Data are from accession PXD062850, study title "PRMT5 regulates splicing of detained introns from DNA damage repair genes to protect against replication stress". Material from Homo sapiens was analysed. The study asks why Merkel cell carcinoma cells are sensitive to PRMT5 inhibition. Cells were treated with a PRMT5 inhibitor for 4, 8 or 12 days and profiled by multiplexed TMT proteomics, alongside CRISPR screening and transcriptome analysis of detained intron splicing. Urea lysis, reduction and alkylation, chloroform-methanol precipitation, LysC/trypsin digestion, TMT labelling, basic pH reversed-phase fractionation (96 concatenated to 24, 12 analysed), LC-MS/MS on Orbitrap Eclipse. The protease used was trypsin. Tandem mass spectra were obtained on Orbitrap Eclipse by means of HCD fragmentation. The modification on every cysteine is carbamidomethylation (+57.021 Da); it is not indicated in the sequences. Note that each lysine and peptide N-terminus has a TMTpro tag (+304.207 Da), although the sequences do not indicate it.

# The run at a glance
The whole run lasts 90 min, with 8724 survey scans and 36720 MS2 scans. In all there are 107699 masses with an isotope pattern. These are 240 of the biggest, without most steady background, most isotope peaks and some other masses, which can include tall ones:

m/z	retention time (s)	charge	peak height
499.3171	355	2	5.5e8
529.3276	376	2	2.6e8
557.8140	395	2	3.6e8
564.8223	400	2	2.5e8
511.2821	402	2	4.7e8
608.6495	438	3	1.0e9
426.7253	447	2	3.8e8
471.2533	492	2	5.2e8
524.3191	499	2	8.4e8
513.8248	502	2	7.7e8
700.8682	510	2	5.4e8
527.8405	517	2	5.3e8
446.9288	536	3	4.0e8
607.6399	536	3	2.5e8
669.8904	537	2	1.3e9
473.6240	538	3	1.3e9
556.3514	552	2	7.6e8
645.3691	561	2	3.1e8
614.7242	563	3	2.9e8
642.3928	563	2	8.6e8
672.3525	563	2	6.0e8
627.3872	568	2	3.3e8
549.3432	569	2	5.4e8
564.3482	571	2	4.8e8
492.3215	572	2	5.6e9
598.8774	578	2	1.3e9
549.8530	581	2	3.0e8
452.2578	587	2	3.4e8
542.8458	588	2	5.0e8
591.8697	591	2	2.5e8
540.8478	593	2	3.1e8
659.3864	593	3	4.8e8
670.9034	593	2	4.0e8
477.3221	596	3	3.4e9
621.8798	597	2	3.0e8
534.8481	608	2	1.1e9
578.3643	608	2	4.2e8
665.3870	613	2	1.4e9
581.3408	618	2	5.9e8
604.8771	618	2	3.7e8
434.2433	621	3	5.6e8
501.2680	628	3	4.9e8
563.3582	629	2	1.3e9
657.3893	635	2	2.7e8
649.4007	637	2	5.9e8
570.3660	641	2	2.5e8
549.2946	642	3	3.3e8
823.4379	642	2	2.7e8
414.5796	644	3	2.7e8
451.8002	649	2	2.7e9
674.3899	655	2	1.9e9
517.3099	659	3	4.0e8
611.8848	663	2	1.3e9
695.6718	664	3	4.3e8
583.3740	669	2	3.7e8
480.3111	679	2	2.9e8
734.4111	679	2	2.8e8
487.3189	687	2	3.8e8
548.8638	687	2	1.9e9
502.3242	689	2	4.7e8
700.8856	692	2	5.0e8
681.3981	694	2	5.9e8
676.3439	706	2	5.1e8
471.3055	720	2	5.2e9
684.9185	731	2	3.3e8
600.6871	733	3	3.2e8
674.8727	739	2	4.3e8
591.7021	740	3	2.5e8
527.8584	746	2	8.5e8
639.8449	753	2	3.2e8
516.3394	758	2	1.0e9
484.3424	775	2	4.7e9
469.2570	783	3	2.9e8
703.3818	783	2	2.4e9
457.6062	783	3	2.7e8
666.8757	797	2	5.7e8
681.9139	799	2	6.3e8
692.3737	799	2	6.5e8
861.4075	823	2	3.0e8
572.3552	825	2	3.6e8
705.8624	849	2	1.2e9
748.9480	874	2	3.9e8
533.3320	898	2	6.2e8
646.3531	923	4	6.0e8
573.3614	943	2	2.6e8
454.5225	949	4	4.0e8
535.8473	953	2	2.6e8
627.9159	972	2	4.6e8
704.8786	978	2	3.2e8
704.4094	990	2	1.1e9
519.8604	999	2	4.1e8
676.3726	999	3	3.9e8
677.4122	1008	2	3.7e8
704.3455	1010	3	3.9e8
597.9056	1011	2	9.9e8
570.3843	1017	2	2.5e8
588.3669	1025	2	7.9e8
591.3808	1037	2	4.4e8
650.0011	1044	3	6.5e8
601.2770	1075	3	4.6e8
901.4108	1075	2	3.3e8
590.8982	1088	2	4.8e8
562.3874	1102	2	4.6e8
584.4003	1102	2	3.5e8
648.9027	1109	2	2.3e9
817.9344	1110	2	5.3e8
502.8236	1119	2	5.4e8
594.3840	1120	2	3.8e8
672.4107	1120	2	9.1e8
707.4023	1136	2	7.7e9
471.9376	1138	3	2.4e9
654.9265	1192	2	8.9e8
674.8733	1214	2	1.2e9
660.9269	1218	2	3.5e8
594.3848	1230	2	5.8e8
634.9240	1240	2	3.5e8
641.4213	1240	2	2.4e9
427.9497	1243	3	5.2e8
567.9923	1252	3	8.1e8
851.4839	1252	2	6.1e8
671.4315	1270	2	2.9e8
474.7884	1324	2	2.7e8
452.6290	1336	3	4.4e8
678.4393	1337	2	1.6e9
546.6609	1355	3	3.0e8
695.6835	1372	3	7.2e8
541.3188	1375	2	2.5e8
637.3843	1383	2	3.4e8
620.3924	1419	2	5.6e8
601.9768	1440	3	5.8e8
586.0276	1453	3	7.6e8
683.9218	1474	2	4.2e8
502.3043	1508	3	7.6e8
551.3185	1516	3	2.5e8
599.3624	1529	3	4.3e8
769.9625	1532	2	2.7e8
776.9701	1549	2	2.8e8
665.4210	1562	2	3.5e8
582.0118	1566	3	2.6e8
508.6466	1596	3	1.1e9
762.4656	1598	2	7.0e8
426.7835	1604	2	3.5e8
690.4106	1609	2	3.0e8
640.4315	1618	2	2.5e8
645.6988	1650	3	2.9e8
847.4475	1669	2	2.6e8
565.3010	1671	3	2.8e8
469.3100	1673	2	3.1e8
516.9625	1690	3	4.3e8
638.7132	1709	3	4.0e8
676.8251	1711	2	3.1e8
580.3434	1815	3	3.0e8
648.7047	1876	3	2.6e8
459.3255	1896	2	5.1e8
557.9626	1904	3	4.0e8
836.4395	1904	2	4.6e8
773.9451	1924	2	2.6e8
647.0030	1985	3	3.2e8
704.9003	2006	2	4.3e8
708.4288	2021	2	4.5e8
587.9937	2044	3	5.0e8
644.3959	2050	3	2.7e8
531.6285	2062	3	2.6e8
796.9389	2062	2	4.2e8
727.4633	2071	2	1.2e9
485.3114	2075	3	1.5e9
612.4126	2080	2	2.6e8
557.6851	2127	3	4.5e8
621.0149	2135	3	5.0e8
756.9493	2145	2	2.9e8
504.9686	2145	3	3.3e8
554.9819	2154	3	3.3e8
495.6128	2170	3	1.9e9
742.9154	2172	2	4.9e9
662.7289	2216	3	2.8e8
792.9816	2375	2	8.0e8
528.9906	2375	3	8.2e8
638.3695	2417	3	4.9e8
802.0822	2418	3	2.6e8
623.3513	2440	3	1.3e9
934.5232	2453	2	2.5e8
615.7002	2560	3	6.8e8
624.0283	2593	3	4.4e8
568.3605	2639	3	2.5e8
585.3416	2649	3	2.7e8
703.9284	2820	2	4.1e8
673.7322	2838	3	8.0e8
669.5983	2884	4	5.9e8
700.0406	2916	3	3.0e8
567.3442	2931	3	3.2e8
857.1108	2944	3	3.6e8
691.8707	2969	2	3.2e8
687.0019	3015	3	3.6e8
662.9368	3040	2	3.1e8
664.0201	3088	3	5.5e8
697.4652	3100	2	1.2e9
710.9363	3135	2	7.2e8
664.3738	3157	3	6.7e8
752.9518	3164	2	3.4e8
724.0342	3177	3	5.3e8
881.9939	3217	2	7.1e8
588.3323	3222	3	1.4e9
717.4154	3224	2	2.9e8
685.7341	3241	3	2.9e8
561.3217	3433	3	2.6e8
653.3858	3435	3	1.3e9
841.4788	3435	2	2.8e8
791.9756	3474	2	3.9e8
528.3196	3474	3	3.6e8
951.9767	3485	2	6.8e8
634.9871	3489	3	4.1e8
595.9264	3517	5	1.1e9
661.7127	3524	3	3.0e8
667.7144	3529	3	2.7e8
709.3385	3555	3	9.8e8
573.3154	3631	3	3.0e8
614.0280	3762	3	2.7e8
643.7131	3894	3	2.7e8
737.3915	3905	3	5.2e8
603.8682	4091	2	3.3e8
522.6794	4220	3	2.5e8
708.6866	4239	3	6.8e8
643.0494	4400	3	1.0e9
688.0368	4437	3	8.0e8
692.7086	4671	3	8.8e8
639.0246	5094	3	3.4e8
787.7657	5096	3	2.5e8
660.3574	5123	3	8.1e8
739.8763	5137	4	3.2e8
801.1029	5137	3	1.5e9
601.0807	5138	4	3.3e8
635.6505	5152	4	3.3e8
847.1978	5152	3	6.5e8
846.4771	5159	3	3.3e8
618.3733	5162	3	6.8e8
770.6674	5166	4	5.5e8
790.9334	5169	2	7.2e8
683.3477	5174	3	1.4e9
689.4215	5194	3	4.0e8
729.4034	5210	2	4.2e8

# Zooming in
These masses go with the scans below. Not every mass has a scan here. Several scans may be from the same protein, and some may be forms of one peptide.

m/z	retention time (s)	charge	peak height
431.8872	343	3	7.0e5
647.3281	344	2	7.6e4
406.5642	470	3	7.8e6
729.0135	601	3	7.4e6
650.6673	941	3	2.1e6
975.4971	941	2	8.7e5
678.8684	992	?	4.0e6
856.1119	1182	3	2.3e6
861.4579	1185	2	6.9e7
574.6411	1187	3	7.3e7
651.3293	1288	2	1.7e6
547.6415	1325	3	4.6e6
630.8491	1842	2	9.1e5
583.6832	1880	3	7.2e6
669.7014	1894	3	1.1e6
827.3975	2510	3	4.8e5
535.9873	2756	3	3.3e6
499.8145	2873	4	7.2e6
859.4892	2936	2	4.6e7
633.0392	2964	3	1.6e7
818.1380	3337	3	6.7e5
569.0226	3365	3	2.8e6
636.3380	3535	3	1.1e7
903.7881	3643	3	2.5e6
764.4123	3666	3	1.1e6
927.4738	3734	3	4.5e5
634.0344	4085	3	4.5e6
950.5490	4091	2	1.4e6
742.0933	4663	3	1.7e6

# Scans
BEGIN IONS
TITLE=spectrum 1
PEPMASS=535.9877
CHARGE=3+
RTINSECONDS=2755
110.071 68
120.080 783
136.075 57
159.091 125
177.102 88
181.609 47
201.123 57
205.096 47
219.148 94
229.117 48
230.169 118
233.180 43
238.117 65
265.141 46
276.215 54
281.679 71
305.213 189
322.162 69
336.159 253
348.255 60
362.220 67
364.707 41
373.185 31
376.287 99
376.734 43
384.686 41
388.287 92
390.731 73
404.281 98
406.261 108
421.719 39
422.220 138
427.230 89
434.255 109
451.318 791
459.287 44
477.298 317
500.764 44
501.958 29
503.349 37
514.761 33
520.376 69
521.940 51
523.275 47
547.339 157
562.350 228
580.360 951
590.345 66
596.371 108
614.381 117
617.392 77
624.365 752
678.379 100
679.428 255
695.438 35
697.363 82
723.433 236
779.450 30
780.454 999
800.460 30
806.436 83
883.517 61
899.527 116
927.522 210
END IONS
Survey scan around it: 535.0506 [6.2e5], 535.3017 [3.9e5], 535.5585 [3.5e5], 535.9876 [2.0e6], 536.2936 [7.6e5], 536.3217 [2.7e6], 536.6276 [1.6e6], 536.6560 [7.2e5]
Best match: TAFVGFVEK, 99%
Peak assignments:
imm F	120.080
int GF-CO	177.102
int VE-CO	201.123
int GF	205.096
int VE	229.117
y2-H2O 2+	281.679
cleaved tag	305.213
b1	406.261
y1	451.318
b2-H2O	459.287
b2	477.298
y2-H2O	562.350
y2	580.360
a3	596.371
b3	624.365
y3	679.428
a4	695.438
b4	723.433
b5	780.454
y5	883.517
a6	899.527
b6	927.522

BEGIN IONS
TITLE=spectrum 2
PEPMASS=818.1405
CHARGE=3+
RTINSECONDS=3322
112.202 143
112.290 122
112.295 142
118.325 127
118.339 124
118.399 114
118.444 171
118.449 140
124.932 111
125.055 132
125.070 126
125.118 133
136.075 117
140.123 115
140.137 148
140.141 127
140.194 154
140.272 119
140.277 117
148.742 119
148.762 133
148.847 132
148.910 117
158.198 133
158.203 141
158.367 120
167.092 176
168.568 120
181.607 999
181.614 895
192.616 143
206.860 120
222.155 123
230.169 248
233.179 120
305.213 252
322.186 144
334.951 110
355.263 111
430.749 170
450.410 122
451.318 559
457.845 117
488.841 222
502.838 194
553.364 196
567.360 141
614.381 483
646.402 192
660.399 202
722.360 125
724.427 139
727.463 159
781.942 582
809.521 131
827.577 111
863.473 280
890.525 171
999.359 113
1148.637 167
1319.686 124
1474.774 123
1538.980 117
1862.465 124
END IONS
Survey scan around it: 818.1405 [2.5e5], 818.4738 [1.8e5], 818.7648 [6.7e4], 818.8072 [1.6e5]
Best match: KGPLEWQDYIYK, 99%
Peak assignments:
imm Y	136.075
cleaved tag	305.213
y1	451.318
b4 2+	502.838
b5 2+	567.360
y2	614.381
b6 2+	660.399
b7 2+	724.427
y3	727.463
b8 2+	781.942
b9 2+	863.473
y4	890.525
y7	1319.686

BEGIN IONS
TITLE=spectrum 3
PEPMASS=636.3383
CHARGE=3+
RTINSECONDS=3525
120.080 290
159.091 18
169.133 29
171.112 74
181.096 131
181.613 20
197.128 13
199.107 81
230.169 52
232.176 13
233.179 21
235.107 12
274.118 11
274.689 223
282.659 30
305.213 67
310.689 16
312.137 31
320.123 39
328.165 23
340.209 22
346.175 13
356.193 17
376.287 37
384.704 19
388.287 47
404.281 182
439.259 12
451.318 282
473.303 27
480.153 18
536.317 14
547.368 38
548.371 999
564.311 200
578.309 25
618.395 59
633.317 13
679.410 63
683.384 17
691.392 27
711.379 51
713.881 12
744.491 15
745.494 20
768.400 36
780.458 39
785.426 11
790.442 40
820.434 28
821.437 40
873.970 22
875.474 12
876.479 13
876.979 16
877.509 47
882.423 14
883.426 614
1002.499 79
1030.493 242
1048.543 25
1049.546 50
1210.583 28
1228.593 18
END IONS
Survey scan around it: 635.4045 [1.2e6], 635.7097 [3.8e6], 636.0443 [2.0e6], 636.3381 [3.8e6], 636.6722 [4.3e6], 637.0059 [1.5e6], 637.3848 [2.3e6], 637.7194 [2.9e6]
Best match: VCFGDFPTMPK, 99%
Peak assignments:
imm F	120.080
int PT-CO	171.112
int PT-H2O	181.096
int PT	199.107
y2 2+	274.689
cleaved tag	305.213
int FGD	320.123
int FPT-H2O	328.165
y3 2+	340.209
int FPT	346.175
a1	376.287
b1	404.281
y5 2+	439.259
y1	451.318
int CFGD	480.153
a2	536.317
y2	548.371
b2	564.311
y3	679.410
a3	683.384
b3	711.379
b4	768.400
y4	780.458
y5	877.509
b5	883.426
a6	1002.499
b6	1030.493
b8-H2O	1210.583
b8	1228.593

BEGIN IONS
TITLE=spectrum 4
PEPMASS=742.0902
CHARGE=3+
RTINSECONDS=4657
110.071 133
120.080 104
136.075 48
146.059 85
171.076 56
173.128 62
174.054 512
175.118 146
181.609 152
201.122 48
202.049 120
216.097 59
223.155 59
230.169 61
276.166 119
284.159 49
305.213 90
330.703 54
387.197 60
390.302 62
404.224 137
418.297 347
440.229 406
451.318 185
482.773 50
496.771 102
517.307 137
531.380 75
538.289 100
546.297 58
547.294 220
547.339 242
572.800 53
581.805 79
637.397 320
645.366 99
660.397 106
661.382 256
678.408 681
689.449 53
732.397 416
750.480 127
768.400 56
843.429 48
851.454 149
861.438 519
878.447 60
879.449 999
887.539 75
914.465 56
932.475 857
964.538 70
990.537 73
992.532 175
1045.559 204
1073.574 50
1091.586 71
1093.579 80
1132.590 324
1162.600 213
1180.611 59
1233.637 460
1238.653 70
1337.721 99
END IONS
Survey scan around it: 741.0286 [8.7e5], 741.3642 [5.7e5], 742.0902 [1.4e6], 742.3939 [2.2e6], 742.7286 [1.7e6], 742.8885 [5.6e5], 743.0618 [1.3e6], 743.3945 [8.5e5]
Best match: LLSAGEDTFVHIWK, 99%
Peak assignments:
imm H	110.071
imm F	120.080
cleaved tag	305.213
a1	390.302
b1	418.297
y1	451.318
b2	531.380
y2	637.397
b4	689.449
y3	750.480
y4	887.539
b7	990.537
b8-H2O	1073.574
b8	1091.586
b9	1238.653
b10	1337.721

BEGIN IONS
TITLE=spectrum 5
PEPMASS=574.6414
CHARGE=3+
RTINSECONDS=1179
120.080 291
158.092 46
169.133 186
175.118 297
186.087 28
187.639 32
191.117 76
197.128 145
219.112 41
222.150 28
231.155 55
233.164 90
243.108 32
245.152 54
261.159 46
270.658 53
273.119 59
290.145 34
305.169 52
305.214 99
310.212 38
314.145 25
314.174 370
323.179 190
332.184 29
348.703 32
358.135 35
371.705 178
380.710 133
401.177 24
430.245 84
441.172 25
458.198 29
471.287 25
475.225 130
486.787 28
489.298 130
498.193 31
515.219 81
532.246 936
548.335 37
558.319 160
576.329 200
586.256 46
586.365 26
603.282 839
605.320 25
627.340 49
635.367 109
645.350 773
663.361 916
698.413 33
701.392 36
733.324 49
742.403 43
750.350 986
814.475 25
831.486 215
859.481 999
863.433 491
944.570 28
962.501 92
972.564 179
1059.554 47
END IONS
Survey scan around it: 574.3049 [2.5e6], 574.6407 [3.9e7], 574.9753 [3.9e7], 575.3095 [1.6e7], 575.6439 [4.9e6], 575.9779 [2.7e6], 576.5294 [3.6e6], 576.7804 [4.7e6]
Best match: PSSSPVIFAGGQDR, 99%
Peak assignments:
imm F	120.080
y1-NH3	158.092
int PV-CO	169.133
y1	175.118
int GQ	186.087
int FA-CO	191.117
int PV	197.128
int FA	219.112
int IF-CO	233.164
int GGQ	243.108
int IF	261.159
y2-NH3	273.119
y2	290.145
cleaved tag	305.214
int PVI	310.212
int AGGQ	314.145
int GGQD	358.135
y3-NH3	401.177
y4-NH3	458.198
b2-H2O	471.287
y4	475.225
b2	489.298
y5-NH3	515.219
y5	532.246
a3	548.335
b3-H2O	558.319
b3	576.329
y6-NH3	586.256
y6	603.282
a4	635.367
b4-H2O	645.350
b4	663.361
y7-NH3	733.324
b5-H2O	742.403
y7	750.350
a6	831.486
b6	859.481
y8	863.433
a7	944.570
y9	962.501
b7	972.564
y10	1059.554

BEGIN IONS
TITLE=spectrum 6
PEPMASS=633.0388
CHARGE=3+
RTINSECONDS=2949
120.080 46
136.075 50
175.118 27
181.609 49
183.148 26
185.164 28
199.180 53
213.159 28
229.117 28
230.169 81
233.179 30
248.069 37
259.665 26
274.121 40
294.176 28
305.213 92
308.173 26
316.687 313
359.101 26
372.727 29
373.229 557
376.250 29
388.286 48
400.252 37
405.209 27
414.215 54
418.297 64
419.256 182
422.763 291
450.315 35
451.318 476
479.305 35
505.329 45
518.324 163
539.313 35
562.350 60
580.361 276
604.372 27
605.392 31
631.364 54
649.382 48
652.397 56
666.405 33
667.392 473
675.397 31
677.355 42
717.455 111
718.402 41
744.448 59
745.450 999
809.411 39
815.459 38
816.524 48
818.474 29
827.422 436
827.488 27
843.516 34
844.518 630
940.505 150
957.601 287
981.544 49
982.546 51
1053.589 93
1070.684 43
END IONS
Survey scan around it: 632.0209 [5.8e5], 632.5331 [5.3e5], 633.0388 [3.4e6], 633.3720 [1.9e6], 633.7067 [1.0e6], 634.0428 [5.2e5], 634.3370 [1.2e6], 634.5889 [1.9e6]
Best match: NVNLVLLCSEK, 99%
Peak assignments:
int LV-CO	185.164
int LV	213.159
int CS	248.069
int LC	274.121
cleaved tag	305.213
y4-H2O 2+	405.209
y4 2+	414.215
b1	419.256
y1	451.318
b2	518.324
y2-H2O	562.350
y2	580.361
a3	604.372
y3-H2O	649.382
y3	667.392
a4	717.455
b4	745.450
y4-H2O	809.411
a5	816.524
y4	827.422
b5-NH3	827.488
b5	844.518
y5	940.505
b6	957.601
y6	1053.589
b7	1070.684

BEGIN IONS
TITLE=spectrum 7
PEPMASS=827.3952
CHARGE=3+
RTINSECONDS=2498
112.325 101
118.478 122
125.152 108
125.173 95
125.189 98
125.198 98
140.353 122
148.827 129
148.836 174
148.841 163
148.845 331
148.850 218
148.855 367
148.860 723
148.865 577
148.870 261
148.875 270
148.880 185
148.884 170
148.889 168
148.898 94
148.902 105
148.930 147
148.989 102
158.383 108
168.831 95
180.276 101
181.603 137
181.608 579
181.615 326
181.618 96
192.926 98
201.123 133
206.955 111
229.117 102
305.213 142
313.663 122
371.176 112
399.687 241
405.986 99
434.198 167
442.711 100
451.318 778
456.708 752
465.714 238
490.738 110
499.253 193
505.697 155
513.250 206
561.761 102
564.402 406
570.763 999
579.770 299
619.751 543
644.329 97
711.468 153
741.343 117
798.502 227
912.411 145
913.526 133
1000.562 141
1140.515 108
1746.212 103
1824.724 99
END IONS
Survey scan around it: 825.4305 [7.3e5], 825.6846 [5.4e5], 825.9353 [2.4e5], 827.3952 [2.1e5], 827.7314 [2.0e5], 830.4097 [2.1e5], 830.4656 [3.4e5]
Best match: S(+79.97)HDDGNIDLESDSFLK, 95%
Peak assignments:
cleaved tag	305.213
b3-H3PO4 2+	313.663
b4-H3PO4 2+	371.176
b5-H3PO4 2+	399.687
y1	451.318
b6-H3PO4 2+	456.708
b6 2+	505.697
b7-H3PO4 2+	513.250
y2	564.402
b8-H3PO4 2+	570.763
b8 2+	619.751
y3	711.468
b4-H3PO4	741.343
y4	798.502
b6-H3PO4	912.411
y5	913.526
y6	1000.562
b8-H3PO4	1140.515

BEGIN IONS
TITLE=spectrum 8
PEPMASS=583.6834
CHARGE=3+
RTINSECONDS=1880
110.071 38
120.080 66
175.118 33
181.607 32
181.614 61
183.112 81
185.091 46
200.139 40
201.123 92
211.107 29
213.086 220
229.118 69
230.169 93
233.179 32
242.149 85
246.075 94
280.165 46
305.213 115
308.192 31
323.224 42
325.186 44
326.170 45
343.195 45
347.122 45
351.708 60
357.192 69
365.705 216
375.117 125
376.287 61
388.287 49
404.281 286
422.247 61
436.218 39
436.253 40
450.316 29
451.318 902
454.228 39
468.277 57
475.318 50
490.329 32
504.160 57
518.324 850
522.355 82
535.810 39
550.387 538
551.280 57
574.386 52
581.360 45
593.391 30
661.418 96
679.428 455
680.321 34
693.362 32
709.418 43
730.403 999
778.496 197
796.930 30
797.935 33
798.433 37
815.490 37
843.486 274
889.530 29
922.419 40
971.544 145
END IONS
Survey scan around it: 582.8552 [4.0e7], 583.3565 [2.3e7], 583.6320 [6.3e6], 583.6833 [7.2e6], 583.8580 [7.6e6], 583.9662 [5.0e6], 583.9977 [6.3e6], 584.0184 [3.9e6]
Best match: VNPDLQVEVK, 99%
Peak assignments:
int PD-CO	185.091
int DL-CO	201.123
int PD	213.086
int DL	229.118
int LQ	242.149
cleaved tag	305.213
int PDL	326.170
a1	376.287
b1	404.281
y1	451.318
int PDLQ	454.228
a2	490.329
b2	518.324
y2	550.387
y3-H2O	661.418
y3	679.428
b4	730.403
y4	778.496
a5	815.490
b5	843.486
y5-NH3	889.530
b6	971.544

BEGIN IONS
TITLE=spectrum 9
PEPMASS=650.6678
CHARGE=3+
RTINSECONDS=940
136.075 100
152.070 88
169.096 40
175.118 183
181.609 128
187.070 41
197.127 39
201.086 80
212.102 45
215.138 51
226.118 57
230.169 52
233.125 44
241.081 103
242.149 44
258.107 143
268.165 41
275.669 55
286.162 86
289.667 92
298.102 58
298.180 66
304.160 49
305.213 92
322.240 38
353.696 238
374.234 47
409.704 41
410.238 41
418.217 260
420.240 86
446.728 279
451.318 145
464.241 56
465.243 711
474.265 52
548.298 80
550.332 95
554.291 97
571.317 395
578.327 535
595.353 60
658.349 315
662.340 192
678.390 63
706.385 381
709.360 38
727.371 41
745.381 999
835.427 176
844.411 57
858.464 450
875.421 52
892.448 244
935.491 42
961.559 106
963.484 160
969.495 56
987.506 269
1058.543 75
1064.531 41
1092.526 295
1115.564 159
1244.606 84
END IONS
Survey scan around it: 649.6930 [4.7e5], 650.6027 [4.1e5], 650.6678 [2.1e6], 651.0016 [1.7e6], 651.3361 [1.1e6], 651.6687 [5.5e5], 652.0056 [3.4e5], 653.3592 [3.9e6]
Best match: CLQEGAEISSPAVER, 99%
Peak assignments:
int PA	169.096
y1	175.118
int EG	187.070
int AE	201.086
int LQ	242.149
int QE	258.107
int PAV	268.165
y5 2+	286.162
y2	304.160
cleaved tag	305.213
b1	465.243
y4	474.265
a2	550.332
y5-NH3	554.291
y5	571.317
b2	578.327
y6	658.349
a3	678.390
b3	706.385
y7-H2O	727.371
y7	745.381
b4	835.427
y8	858.464
b5-NH3	875.421
b5	892.448
a6	935.491
b6	963.484
y9-H2O	969.495
y9	987.506
y10	1058.543
a7	1064.531
b7	1092.526
y11	1115.564
y12	1244.606

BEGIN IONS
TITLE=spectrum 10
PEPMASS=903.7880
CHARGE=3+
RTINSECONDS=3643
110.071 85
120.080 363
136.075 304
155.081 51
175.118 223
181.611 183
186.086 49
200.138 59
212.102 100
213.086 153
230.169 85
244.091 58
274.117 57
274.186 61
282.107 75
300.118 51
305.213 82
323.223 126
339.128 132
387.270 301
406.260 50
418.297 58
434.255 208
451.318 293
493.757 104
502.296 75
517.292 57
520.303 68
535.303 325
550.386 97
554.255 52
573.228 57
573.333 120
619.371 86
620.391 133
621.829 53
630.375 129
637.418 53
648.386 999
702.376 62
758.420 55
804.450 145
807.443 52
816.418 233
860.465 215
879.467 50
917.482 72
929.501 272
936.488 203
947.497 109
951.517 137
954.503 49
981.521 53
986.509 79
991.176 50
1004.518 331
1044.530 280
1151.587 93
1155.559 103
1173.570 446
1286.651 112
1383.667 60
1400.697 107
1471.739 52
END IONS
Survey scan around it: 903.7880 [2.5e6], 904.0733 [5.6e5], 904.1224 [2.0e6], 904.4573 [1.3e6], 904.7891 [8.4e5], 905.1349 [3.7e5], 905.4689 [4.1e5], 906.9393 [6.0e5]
Best match: ETLPDSGFSANIEDINEADLVR, 99%
Peak assignments:
imm F	120.080
y1	175.118
int AN	186.086
int PD	213.086
int NE	244.091
y2	274.186
int PDS-H2O	282.107
int PDS	300.118
cleaved tag	305.213
y3	387.270
a1	406.260
b1	434.255
y4	502.296
b2-H2O	517.292
b2	535.303
y5	573.333
a3	620.391
b3-H2O	630.375
b3	648.386
y6	702.376
y7	816.418
b5	860.465
y8	929.501
b6	947.497
b7-H2O	986.509
b7	1004.518
y9	1044.530
b8	1151.587
y10-H2O	1155.559
y10	1173.570
y11	1286.651
y12-NH3	1383.667
y12	1400.697
y13	1471.739

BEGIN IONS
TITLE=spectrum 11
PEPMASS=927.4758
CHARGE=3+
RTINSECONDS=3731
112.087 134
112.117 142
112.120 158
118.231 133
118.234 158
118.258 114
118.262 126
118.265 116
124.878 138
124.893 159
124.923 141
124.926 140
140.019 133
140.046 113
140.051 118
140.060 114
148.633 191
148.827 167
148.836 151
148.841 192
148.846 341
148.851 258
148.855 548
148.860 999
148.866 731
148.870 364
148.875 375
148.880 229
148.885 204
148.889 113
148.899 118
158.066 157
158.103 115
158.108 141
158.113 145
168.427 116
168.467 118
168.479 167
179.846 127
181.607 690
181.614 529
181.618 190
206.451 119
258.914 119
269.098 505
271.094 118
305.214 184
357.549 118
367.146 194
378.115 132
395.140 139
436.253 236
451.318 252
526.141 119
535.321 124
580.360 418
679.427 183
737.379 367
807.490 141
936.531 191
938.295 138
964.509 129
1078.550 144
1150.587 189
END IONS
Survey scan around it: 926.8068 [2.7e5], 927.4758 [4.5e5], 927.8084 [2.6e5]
Best match: no reliable match

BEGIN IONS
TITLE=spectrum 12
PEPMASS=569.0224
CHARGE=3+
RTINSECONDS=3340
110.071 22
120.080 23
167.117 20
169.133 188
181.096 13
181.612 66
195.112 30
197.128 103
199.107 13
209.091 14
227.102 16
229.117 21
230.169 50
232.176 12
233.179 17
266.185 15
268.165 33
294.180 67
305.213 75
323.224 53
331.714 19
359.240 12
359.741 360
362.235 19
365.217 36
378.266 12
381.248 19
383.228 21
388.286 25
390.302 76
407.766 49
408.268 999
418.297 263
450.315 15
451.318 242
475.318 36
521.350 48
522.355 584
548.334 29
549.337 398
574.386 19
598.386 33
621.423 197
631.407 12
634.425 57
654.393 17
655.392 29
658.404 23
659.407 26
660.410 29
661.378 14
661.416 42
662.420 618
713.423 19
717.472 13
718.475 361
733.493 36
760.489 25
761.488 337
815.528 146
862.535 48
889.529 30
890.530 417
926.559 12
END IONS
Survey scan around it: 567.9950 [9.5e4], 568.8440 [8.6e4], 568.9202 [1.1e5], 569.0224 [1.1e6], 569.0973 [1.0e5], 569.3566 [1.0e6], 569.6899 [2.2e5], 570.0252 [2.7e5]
Best match: IMLVEPPVAK, 99%
Peak assignments:
int PP-CO	167.117
int PV-CO	169.133
int PP	195.112
int PV	197.128
int EP-CO	199.107
int EP-H2O	209.091
int EP	227.102
int VE	229.117
int PVA	268.165
int PPV	294.180
cleaved tag	305.213
y4 2+	359.741
int PPVA	365.217
a1	390.302
y5 2+	408.268
b1	418.297
y1	451.318
y2	522.355
b2	549.337
y3	621.423
a3	634.425
b3	662.420
y4	718.475
a4	733.493
b4	761.488
y5	815.528
a5	862.535
b5	890.530
y6-H2O	926.559

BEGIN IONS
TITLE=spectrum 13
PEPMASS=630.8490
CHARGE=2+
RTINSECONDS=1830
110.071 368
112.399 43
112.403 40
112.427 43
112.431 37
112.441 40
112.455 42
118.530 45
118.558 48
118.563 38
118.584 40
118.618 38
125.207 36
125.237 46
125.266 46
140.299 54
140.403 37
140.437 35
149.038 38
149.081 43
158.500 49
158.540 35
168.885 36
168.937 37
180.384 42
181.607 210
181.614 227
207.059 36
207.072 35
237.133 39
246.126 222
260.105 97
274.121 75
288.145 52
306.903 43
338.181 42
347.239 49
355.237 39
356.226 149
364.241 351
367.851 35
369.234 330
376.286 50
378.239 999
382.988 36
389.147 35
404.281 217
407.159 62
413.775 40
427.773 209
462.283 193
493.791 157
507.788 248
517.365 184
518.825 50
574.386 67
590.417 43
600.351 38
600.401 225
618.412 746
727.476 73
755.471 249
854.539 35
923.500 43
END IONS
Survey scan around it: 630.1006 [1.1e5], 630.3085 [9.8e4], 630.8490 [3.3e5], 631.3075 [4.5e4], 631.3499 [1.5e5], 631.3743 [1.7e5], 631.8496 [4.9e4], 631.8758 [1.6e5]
Best match: VLTHVCLD, 95%
Peak assignments:
imm H	110.071
int HV	237.133
int CL-CO	246.126
int VC	260.105
int CL	274.121
int THV	338.181
b4-H2O 2+	369.234
a1	376.286
b4 2+	378.239
y3-H2O	389.147
b1	404.281
y3	407.159
b5 2+	427.773
b6 2+	507.788
b2	517.365
a3	590.417
b3-H2O	600.401
b3	618.412
a4	727.476
b4	755.471
b5	854.539

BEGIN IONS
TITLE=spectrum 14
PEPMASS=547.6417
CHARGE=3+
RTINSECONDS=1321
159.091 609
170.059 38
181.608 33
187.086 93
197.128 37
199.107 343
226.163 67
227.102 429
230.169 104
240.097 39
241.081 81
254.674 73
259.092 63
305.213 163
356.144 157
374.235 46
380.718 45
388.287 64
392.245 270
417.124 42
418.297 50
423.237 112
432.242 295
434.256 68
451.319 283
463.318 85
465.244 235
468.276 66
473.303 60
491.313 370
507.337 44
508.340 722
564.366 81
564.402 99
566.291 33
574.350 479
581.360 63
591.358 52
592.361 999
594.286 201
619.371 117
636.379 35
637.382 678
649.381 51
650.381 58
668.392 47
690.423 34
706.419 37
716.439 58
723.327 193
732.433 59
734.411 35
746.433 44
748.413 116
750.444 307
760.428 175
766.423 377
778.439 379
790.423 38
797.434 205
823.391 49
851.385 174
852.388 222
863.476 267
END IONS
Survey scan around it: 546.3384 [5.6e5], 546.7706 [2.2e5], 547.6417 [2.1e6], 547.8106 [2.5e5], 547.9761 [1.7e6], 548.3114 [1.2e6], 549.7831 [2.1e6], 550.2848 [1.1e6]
Best match: SVTWPEEGK, 99%
Peak assignments:
imm W	159.091
int PE-CO	199.107
y1 2+	226.163
int PE	227.102
int EE-H2O	241.081
y2 2+	254.674
int EE	259.092
cleaved tag	305.213
int PEE	356.144
b1	392.245
y5-H2O 2+	423.237
y5 2+	432.242
y1	451.319
a2	463.318
b2-H2O	473.303
b2	491.313
y2	508.340
a3	564.366
b3-H2O	574.350
b3	592.361
y3-H2O	619.371
y3	637.382
y4-H2O	748.413
a4	750.444
b4-H2O	760.428
y4	766.423
b4	778.439
y5	863.476

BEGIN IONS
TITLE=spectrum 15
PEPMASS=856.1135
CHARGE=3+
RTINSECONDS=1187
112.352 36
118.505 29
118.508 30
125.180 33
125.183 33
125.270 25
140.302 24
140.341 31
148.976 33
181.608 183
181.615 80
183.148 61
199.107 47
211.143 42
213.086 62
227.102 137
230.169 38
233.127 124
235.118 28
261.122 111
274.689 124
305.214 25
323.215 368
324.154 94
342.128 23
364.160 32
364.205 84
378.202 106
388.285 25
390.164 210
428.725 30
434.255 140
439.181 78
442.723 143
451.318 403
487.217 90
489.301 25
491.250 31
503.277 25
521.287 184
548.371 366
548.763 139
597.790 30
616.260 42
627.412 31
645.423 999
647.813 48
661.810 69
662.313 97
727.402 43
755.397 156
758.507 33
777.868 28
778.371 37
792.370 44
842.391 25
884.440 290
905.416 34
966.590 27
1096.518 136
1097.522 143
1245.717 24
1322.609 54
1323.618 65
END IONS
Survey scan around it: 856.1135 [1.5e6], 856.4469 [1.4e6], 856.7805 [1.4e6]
Best match: ESPHEPDPEPYEPIPPK, 99%
Peak assignments:
int PI-CO	183.148
int EP-CO	199.107
int PI	211.143
int PD	213.086
int EP	227.102
int PY-CO	233.127
int PH	235.118
int PY	261.122
y2 2+	274.689
cleaved tag	305.214
y3 2+	323.215
int PEP	324.154
int EPD	342.128
int PHE	364.160
b4 2+	378.202
int EPY	390.164
b1	434.255
int EPDP	439.181
b5 2+	442.723
y1	451.318
int PEPY	487.217
b6 2+	491.250
b2-H2O	503.277
b2	521.287
y2	548.371
b7 2+	548.763
int PEPYE	616.260
y3-H2O	627.412
y3	645.423
b9 2+	661.810
b9 2+ isotope	662.313
y10-NH3 2+	727.402
b4	755.397
y4	758.507
b5	884.440
y6-H2O	966.590
b7	1096.518
b7 isotope	1097.522
b9	1322.609
b9 isotope	1323.618

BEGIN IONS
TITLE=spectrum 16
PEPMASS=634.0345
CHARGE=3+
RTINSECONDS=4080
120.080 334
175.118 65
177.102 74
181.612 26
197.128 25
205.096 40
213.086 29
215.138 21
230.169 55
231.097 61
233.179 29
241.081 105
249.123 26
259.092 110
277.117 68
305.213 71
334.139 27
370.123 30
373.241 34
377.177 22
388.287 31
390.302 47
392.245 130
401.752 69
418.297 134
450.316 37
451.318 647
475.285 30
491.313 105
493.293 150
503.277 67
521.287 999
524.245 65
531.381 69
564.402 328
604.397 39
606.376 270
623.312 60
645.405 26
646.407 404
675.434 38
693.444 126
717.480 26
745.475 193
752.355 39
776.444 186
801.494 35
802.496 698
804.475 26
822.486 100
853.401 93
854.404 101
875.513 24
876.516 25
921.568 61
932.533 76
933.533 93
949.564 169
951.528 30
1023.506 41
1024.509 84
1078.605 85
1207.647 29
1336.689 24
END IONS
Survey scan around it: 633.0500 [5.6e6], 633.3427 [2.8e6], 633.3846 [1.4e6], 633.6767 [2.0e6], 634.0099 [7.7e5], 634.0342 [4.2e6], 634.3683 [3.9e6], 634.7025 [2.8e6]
Best match: ILDVGFEEELK, 99%
Peak assignments:
imm F	120.080
int GF-CO	177.102
int GF	205.096
int EE-CO	231.097
int EE-H2O	241.081
int FE-CO	249.123
int EE	259.092
int FE	277.117
cleaved tag	305.213
int GFE	334.139
a1	390.302
b1	418.297
y1	451.318
b2	531.381
y2	564.402
b3	646.407
y3-H2O	675.434
y3	693.444
a4	717.480
b4	745.475
b5	802.496
y4-H2O	804.475
y4	822.486
a6	921.568
b6	949.564
y5	951.528
b7	1078.605
b8	1207.647
b9	1336.689

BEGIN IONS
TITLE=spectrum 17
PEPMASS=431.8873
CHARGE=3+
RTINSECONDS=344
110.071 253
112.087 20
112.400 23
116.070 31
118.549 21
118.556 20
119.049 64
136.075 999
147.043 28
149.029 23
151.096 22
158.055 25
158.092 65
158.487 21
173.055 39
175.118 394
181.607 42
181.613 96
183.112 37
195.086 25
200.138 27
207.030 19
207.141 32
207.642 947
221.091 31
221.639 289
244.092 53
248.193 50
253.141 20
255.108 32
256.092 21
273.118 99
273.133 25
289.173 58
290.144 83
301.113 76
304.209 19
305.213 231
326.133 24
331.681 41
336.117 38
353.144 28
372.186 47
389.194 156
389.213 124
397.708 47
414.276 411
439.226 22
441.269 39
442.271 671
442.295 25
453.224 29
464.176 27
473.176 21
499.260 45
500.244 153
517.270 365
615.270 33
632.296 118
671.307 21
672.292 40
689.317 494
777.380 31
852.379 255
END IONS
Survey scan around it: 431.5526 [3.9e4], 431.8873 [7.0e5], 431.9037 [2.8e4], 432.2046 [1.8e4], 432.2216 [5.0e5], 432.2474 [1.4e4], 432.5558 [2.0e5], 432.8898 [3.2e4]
Best match: HYGDQVDR, 99%
Peak assignments:
imm H	110.071
imm R-NH3	112.087
imm Y	136.075
y1-NH3	158.092
int GD	173.055
y1	175.118
int YG	221.091
b1 2+	221.639
int DQ	244.092
y2-NH3	273.118
y2	290.144
int GDQ	301.113
cleaved tag	305.213
b3 2+	331.681
int YGD	336.117
y3-NH3	372.186
b4 2+	389.194
y3	389.213
a1	414.276
b1	442.271
b5 2+	453.224
int YGDQ	464.176
y4-H2O	499.260
y4-NH3	500.244
y4	517.270
y5-NH3	615.270
y5	632.296
y6-H2O	671.307
y6-NH3	672.292
y6	689.317
b4	777.380
y7	852.379

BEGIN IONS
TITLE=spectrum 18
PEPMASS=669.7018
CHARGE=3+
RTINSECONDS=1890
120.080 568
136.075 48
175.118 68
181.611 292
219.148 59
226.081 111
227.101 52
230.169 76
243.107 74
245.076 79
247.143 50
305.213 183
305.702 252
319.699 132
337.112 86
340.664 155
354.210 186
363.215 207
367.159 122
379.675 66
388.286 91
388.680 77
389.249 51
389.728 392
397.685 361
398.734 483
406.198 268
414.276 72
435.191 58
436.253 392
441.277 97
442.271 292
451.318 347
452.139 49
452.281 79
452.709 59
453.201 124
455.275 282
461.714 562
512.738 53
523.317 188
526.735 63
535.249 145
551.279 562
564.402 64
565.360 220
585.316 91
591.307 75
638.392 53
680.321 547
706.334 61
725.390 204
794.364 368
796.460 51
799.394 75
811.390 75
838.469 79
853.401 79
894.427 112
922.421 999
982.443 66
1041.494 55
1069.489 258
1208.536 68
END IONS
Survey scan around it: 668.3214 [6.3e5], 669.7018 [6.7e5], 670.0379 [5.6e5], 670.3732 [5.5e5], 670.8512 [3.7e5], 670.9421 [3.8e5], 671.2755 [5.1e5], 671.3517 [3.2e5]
Best match: HPVSALMEICNK, 99%
Peak assignments:
cleaved tag	305.213
b3 2+	319.699
b4-H2O 2+	354.210
b4 2+	363.215
b5-H2O 2+	389.728
b5 2+	398.734
a1	414.276
b1	442.271
y1	451.318
b6 2+	455.275
y2	565.360
b8 2+	585.316
b3	638.392
y3	725.390
b5	796.460
y4	838.469

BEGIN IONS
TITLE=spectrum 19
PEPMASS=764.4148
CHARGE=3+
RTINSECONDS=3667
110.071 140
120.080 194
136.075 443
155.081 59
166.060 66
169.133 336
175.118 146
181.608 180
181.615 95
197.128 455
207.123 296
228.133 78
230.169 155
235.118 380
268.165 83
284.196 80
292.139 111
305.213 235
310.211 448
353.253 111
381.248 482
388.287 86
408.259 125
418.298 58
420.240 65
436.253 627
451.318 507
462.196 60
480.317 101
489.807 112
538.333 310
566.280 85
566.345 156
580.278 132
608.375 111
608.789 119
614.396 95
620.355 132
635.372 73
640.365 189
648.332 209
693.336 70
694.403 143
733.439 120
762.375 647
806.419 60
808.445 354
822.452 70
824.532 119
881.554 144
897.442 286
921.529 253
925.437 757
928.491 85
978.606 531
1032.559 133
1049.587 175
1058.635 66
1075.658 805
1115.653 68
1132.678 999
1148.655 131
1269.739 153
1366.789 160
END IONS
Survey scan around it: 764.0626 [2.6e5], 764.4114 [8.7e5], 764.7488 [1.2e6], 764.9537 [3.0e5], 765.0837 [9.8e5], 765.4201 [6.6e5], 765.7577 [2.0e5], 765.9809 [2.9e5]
Best match: MPDGGYPHGPPGPLGLLGVR, 99%
Peak assignments:
imm H	110.071
imm Y	136.075
int GP	155.081
y1	175.118
int PH-CO	207.123
int PH	235.118
int GPL	268.165
int LGL	284.196
int PHG	292.139
cleaved tag	305.213
int PLGL	381.248
a1	408.259
b1	436.253
y10 2+	489.807
y11 2+	538.333
b8 2+	580.278
b9 2+	608.789
y6	614.396
y13 2+	635.372
b3	648.332
b5	762.375
y17 2+	822.452
y8	824.532
y9	881.554
a6	897.442
b6	925.437
y19 2+	928.491
y10	978.606
y11-NH3	1058.635
y11	1075.658
y12-NH3	1115.653
y12	1132.678
y13	1269.739
y14	1366.789

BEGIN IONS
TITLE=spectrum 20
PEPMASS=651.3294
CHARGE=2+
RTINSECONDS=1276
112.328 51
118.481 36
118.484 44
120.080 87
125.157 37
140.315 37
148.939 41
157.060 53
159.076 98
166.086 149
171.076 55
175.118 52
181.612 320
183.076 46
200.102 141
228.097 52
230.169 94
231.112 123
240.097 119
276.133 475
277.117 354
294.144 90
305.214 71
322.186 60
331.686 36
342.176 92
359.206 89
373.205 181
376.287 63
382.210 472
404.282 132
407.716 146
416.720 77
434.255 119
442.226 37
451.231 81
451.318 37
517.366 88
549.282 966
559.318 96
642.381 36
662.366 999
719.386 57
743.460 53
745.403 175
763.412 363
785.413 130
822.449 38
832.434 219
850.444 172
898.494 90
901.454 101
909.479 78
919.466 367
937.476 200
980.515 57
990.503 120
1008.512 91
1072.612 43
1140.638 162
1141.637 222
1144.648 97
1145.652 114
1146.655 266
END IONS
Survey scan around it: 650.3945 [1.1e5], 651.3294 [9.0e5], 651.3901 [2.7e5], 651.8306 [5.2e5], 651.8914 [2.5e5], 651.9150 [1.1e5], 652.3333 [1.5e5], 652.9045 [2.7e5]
Best match: EDITSSAQF, 99%
Peak assignments:
imm F	120.080
int SA	159.076
y1	166.086
int AQ	200.102
y2-H2O	276.133
y2-NH3	277.117
y2	294.144
cleaved tag	305.214
b1	434.255
b2	549.282
b3	662.366
b4-H2O	745.403
b4	763.412
a5	822.449
b5-H2O	832.434
b5	850.444
a6	909.479
b6-H2O	919.466
b6	937.476
a7	980.515
b7-H2O	990.503
b7	1008.512

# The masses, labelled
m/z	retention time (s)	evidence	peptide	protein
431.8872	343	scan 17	HYGDQVDR	ELAC2
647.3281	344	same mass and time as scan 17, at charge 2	HYGDQVDR	ELAC2
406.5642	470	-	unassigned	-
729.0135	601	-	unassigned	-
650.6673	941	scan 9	CLQEGAEISSPAVER	ELAC2
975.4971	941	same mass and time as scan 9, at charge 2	CLQEGAEISSPAVER	ELAC2
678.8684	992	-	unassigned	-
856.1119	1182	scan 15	ESPHEPDPEPYEPIPPK	PPP1R10
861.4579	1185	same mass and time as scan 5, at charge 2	PSSSPVIFAGGQDR	PCBP2
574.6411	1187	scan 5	PSSSPVIFAGGQDR	PCBP2
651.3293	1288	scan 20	EDITSSAQF	ZFR
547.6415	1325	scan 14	SVTWPEEGK	PPP1R10
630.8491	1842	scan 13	VLTHVCLD	ATAD1
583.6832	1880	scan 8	VNPDLQVEVK	ZFR
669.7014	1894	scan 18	HPVSALMEICNK	SON
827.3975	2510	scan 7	S(+79.97)HDDGNIDLESDSFLK	SON
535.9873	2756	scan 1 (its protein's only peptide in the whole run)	TAFVGFVEK	EBF1 (rests on one peptide)
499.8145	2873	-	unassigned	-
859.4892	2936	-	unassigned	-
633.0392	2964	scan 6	NVNLVLLCSEK	ZFR
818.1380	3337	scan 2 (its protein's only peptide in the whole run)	KGPLEWQDYIYK	GEMIN6 (rests on one peptide)
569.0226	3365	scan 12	IMLVEPPVAK	SON
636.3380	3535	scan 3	VCFGDFPTMPK	ELAC2
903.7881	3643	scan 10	ETLPDSGFSANIEDINEADLVR	SON
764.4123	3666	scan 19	MPDGGYPHGPPGPLGLLGVR	ZFR
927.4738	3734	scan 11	unassigned	-
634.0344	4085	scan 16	ILDVGFEEELK	DDX18
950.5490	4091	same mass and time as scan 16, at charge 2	ILDVGFEEELK	DDX18
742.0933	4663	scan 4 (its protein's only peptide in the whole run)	LLSAGEDTFVHIWK	WDR54 (rests on one peptide)

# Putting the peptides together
- Scans 3, 9 and 17: 3 peptides of Zinc phosphodiesterase ELAC protein 2 (ELAC2, Q9BQ52). These scans cover residues 527-534, 609-623 and 752-762 of its 826 residues.
- Scans 6, 8, 19 and 20: 4 peptides of Zinc finger RNA-binding protein (ZFR, Q96KR1). These scans cover residues 614-623, 684-703, 805-815 and 1008-1016 of its 1074 residues.
- Scans 7, 10, 12 and 18: 4 peptides of Protein SON (SON, P18583). These scans cover residues 142-157, 289-298, 1714-1735 and 2371-2382 of its 2426 residues.
- Scans 14 and 15: 2 peptides of Serine/threonine-protein phosphatase 1 regulatory subunit 10 (PPP1R10, Q96QC0). These scans cover residues 398-406 and 502-518 of its 940 residues.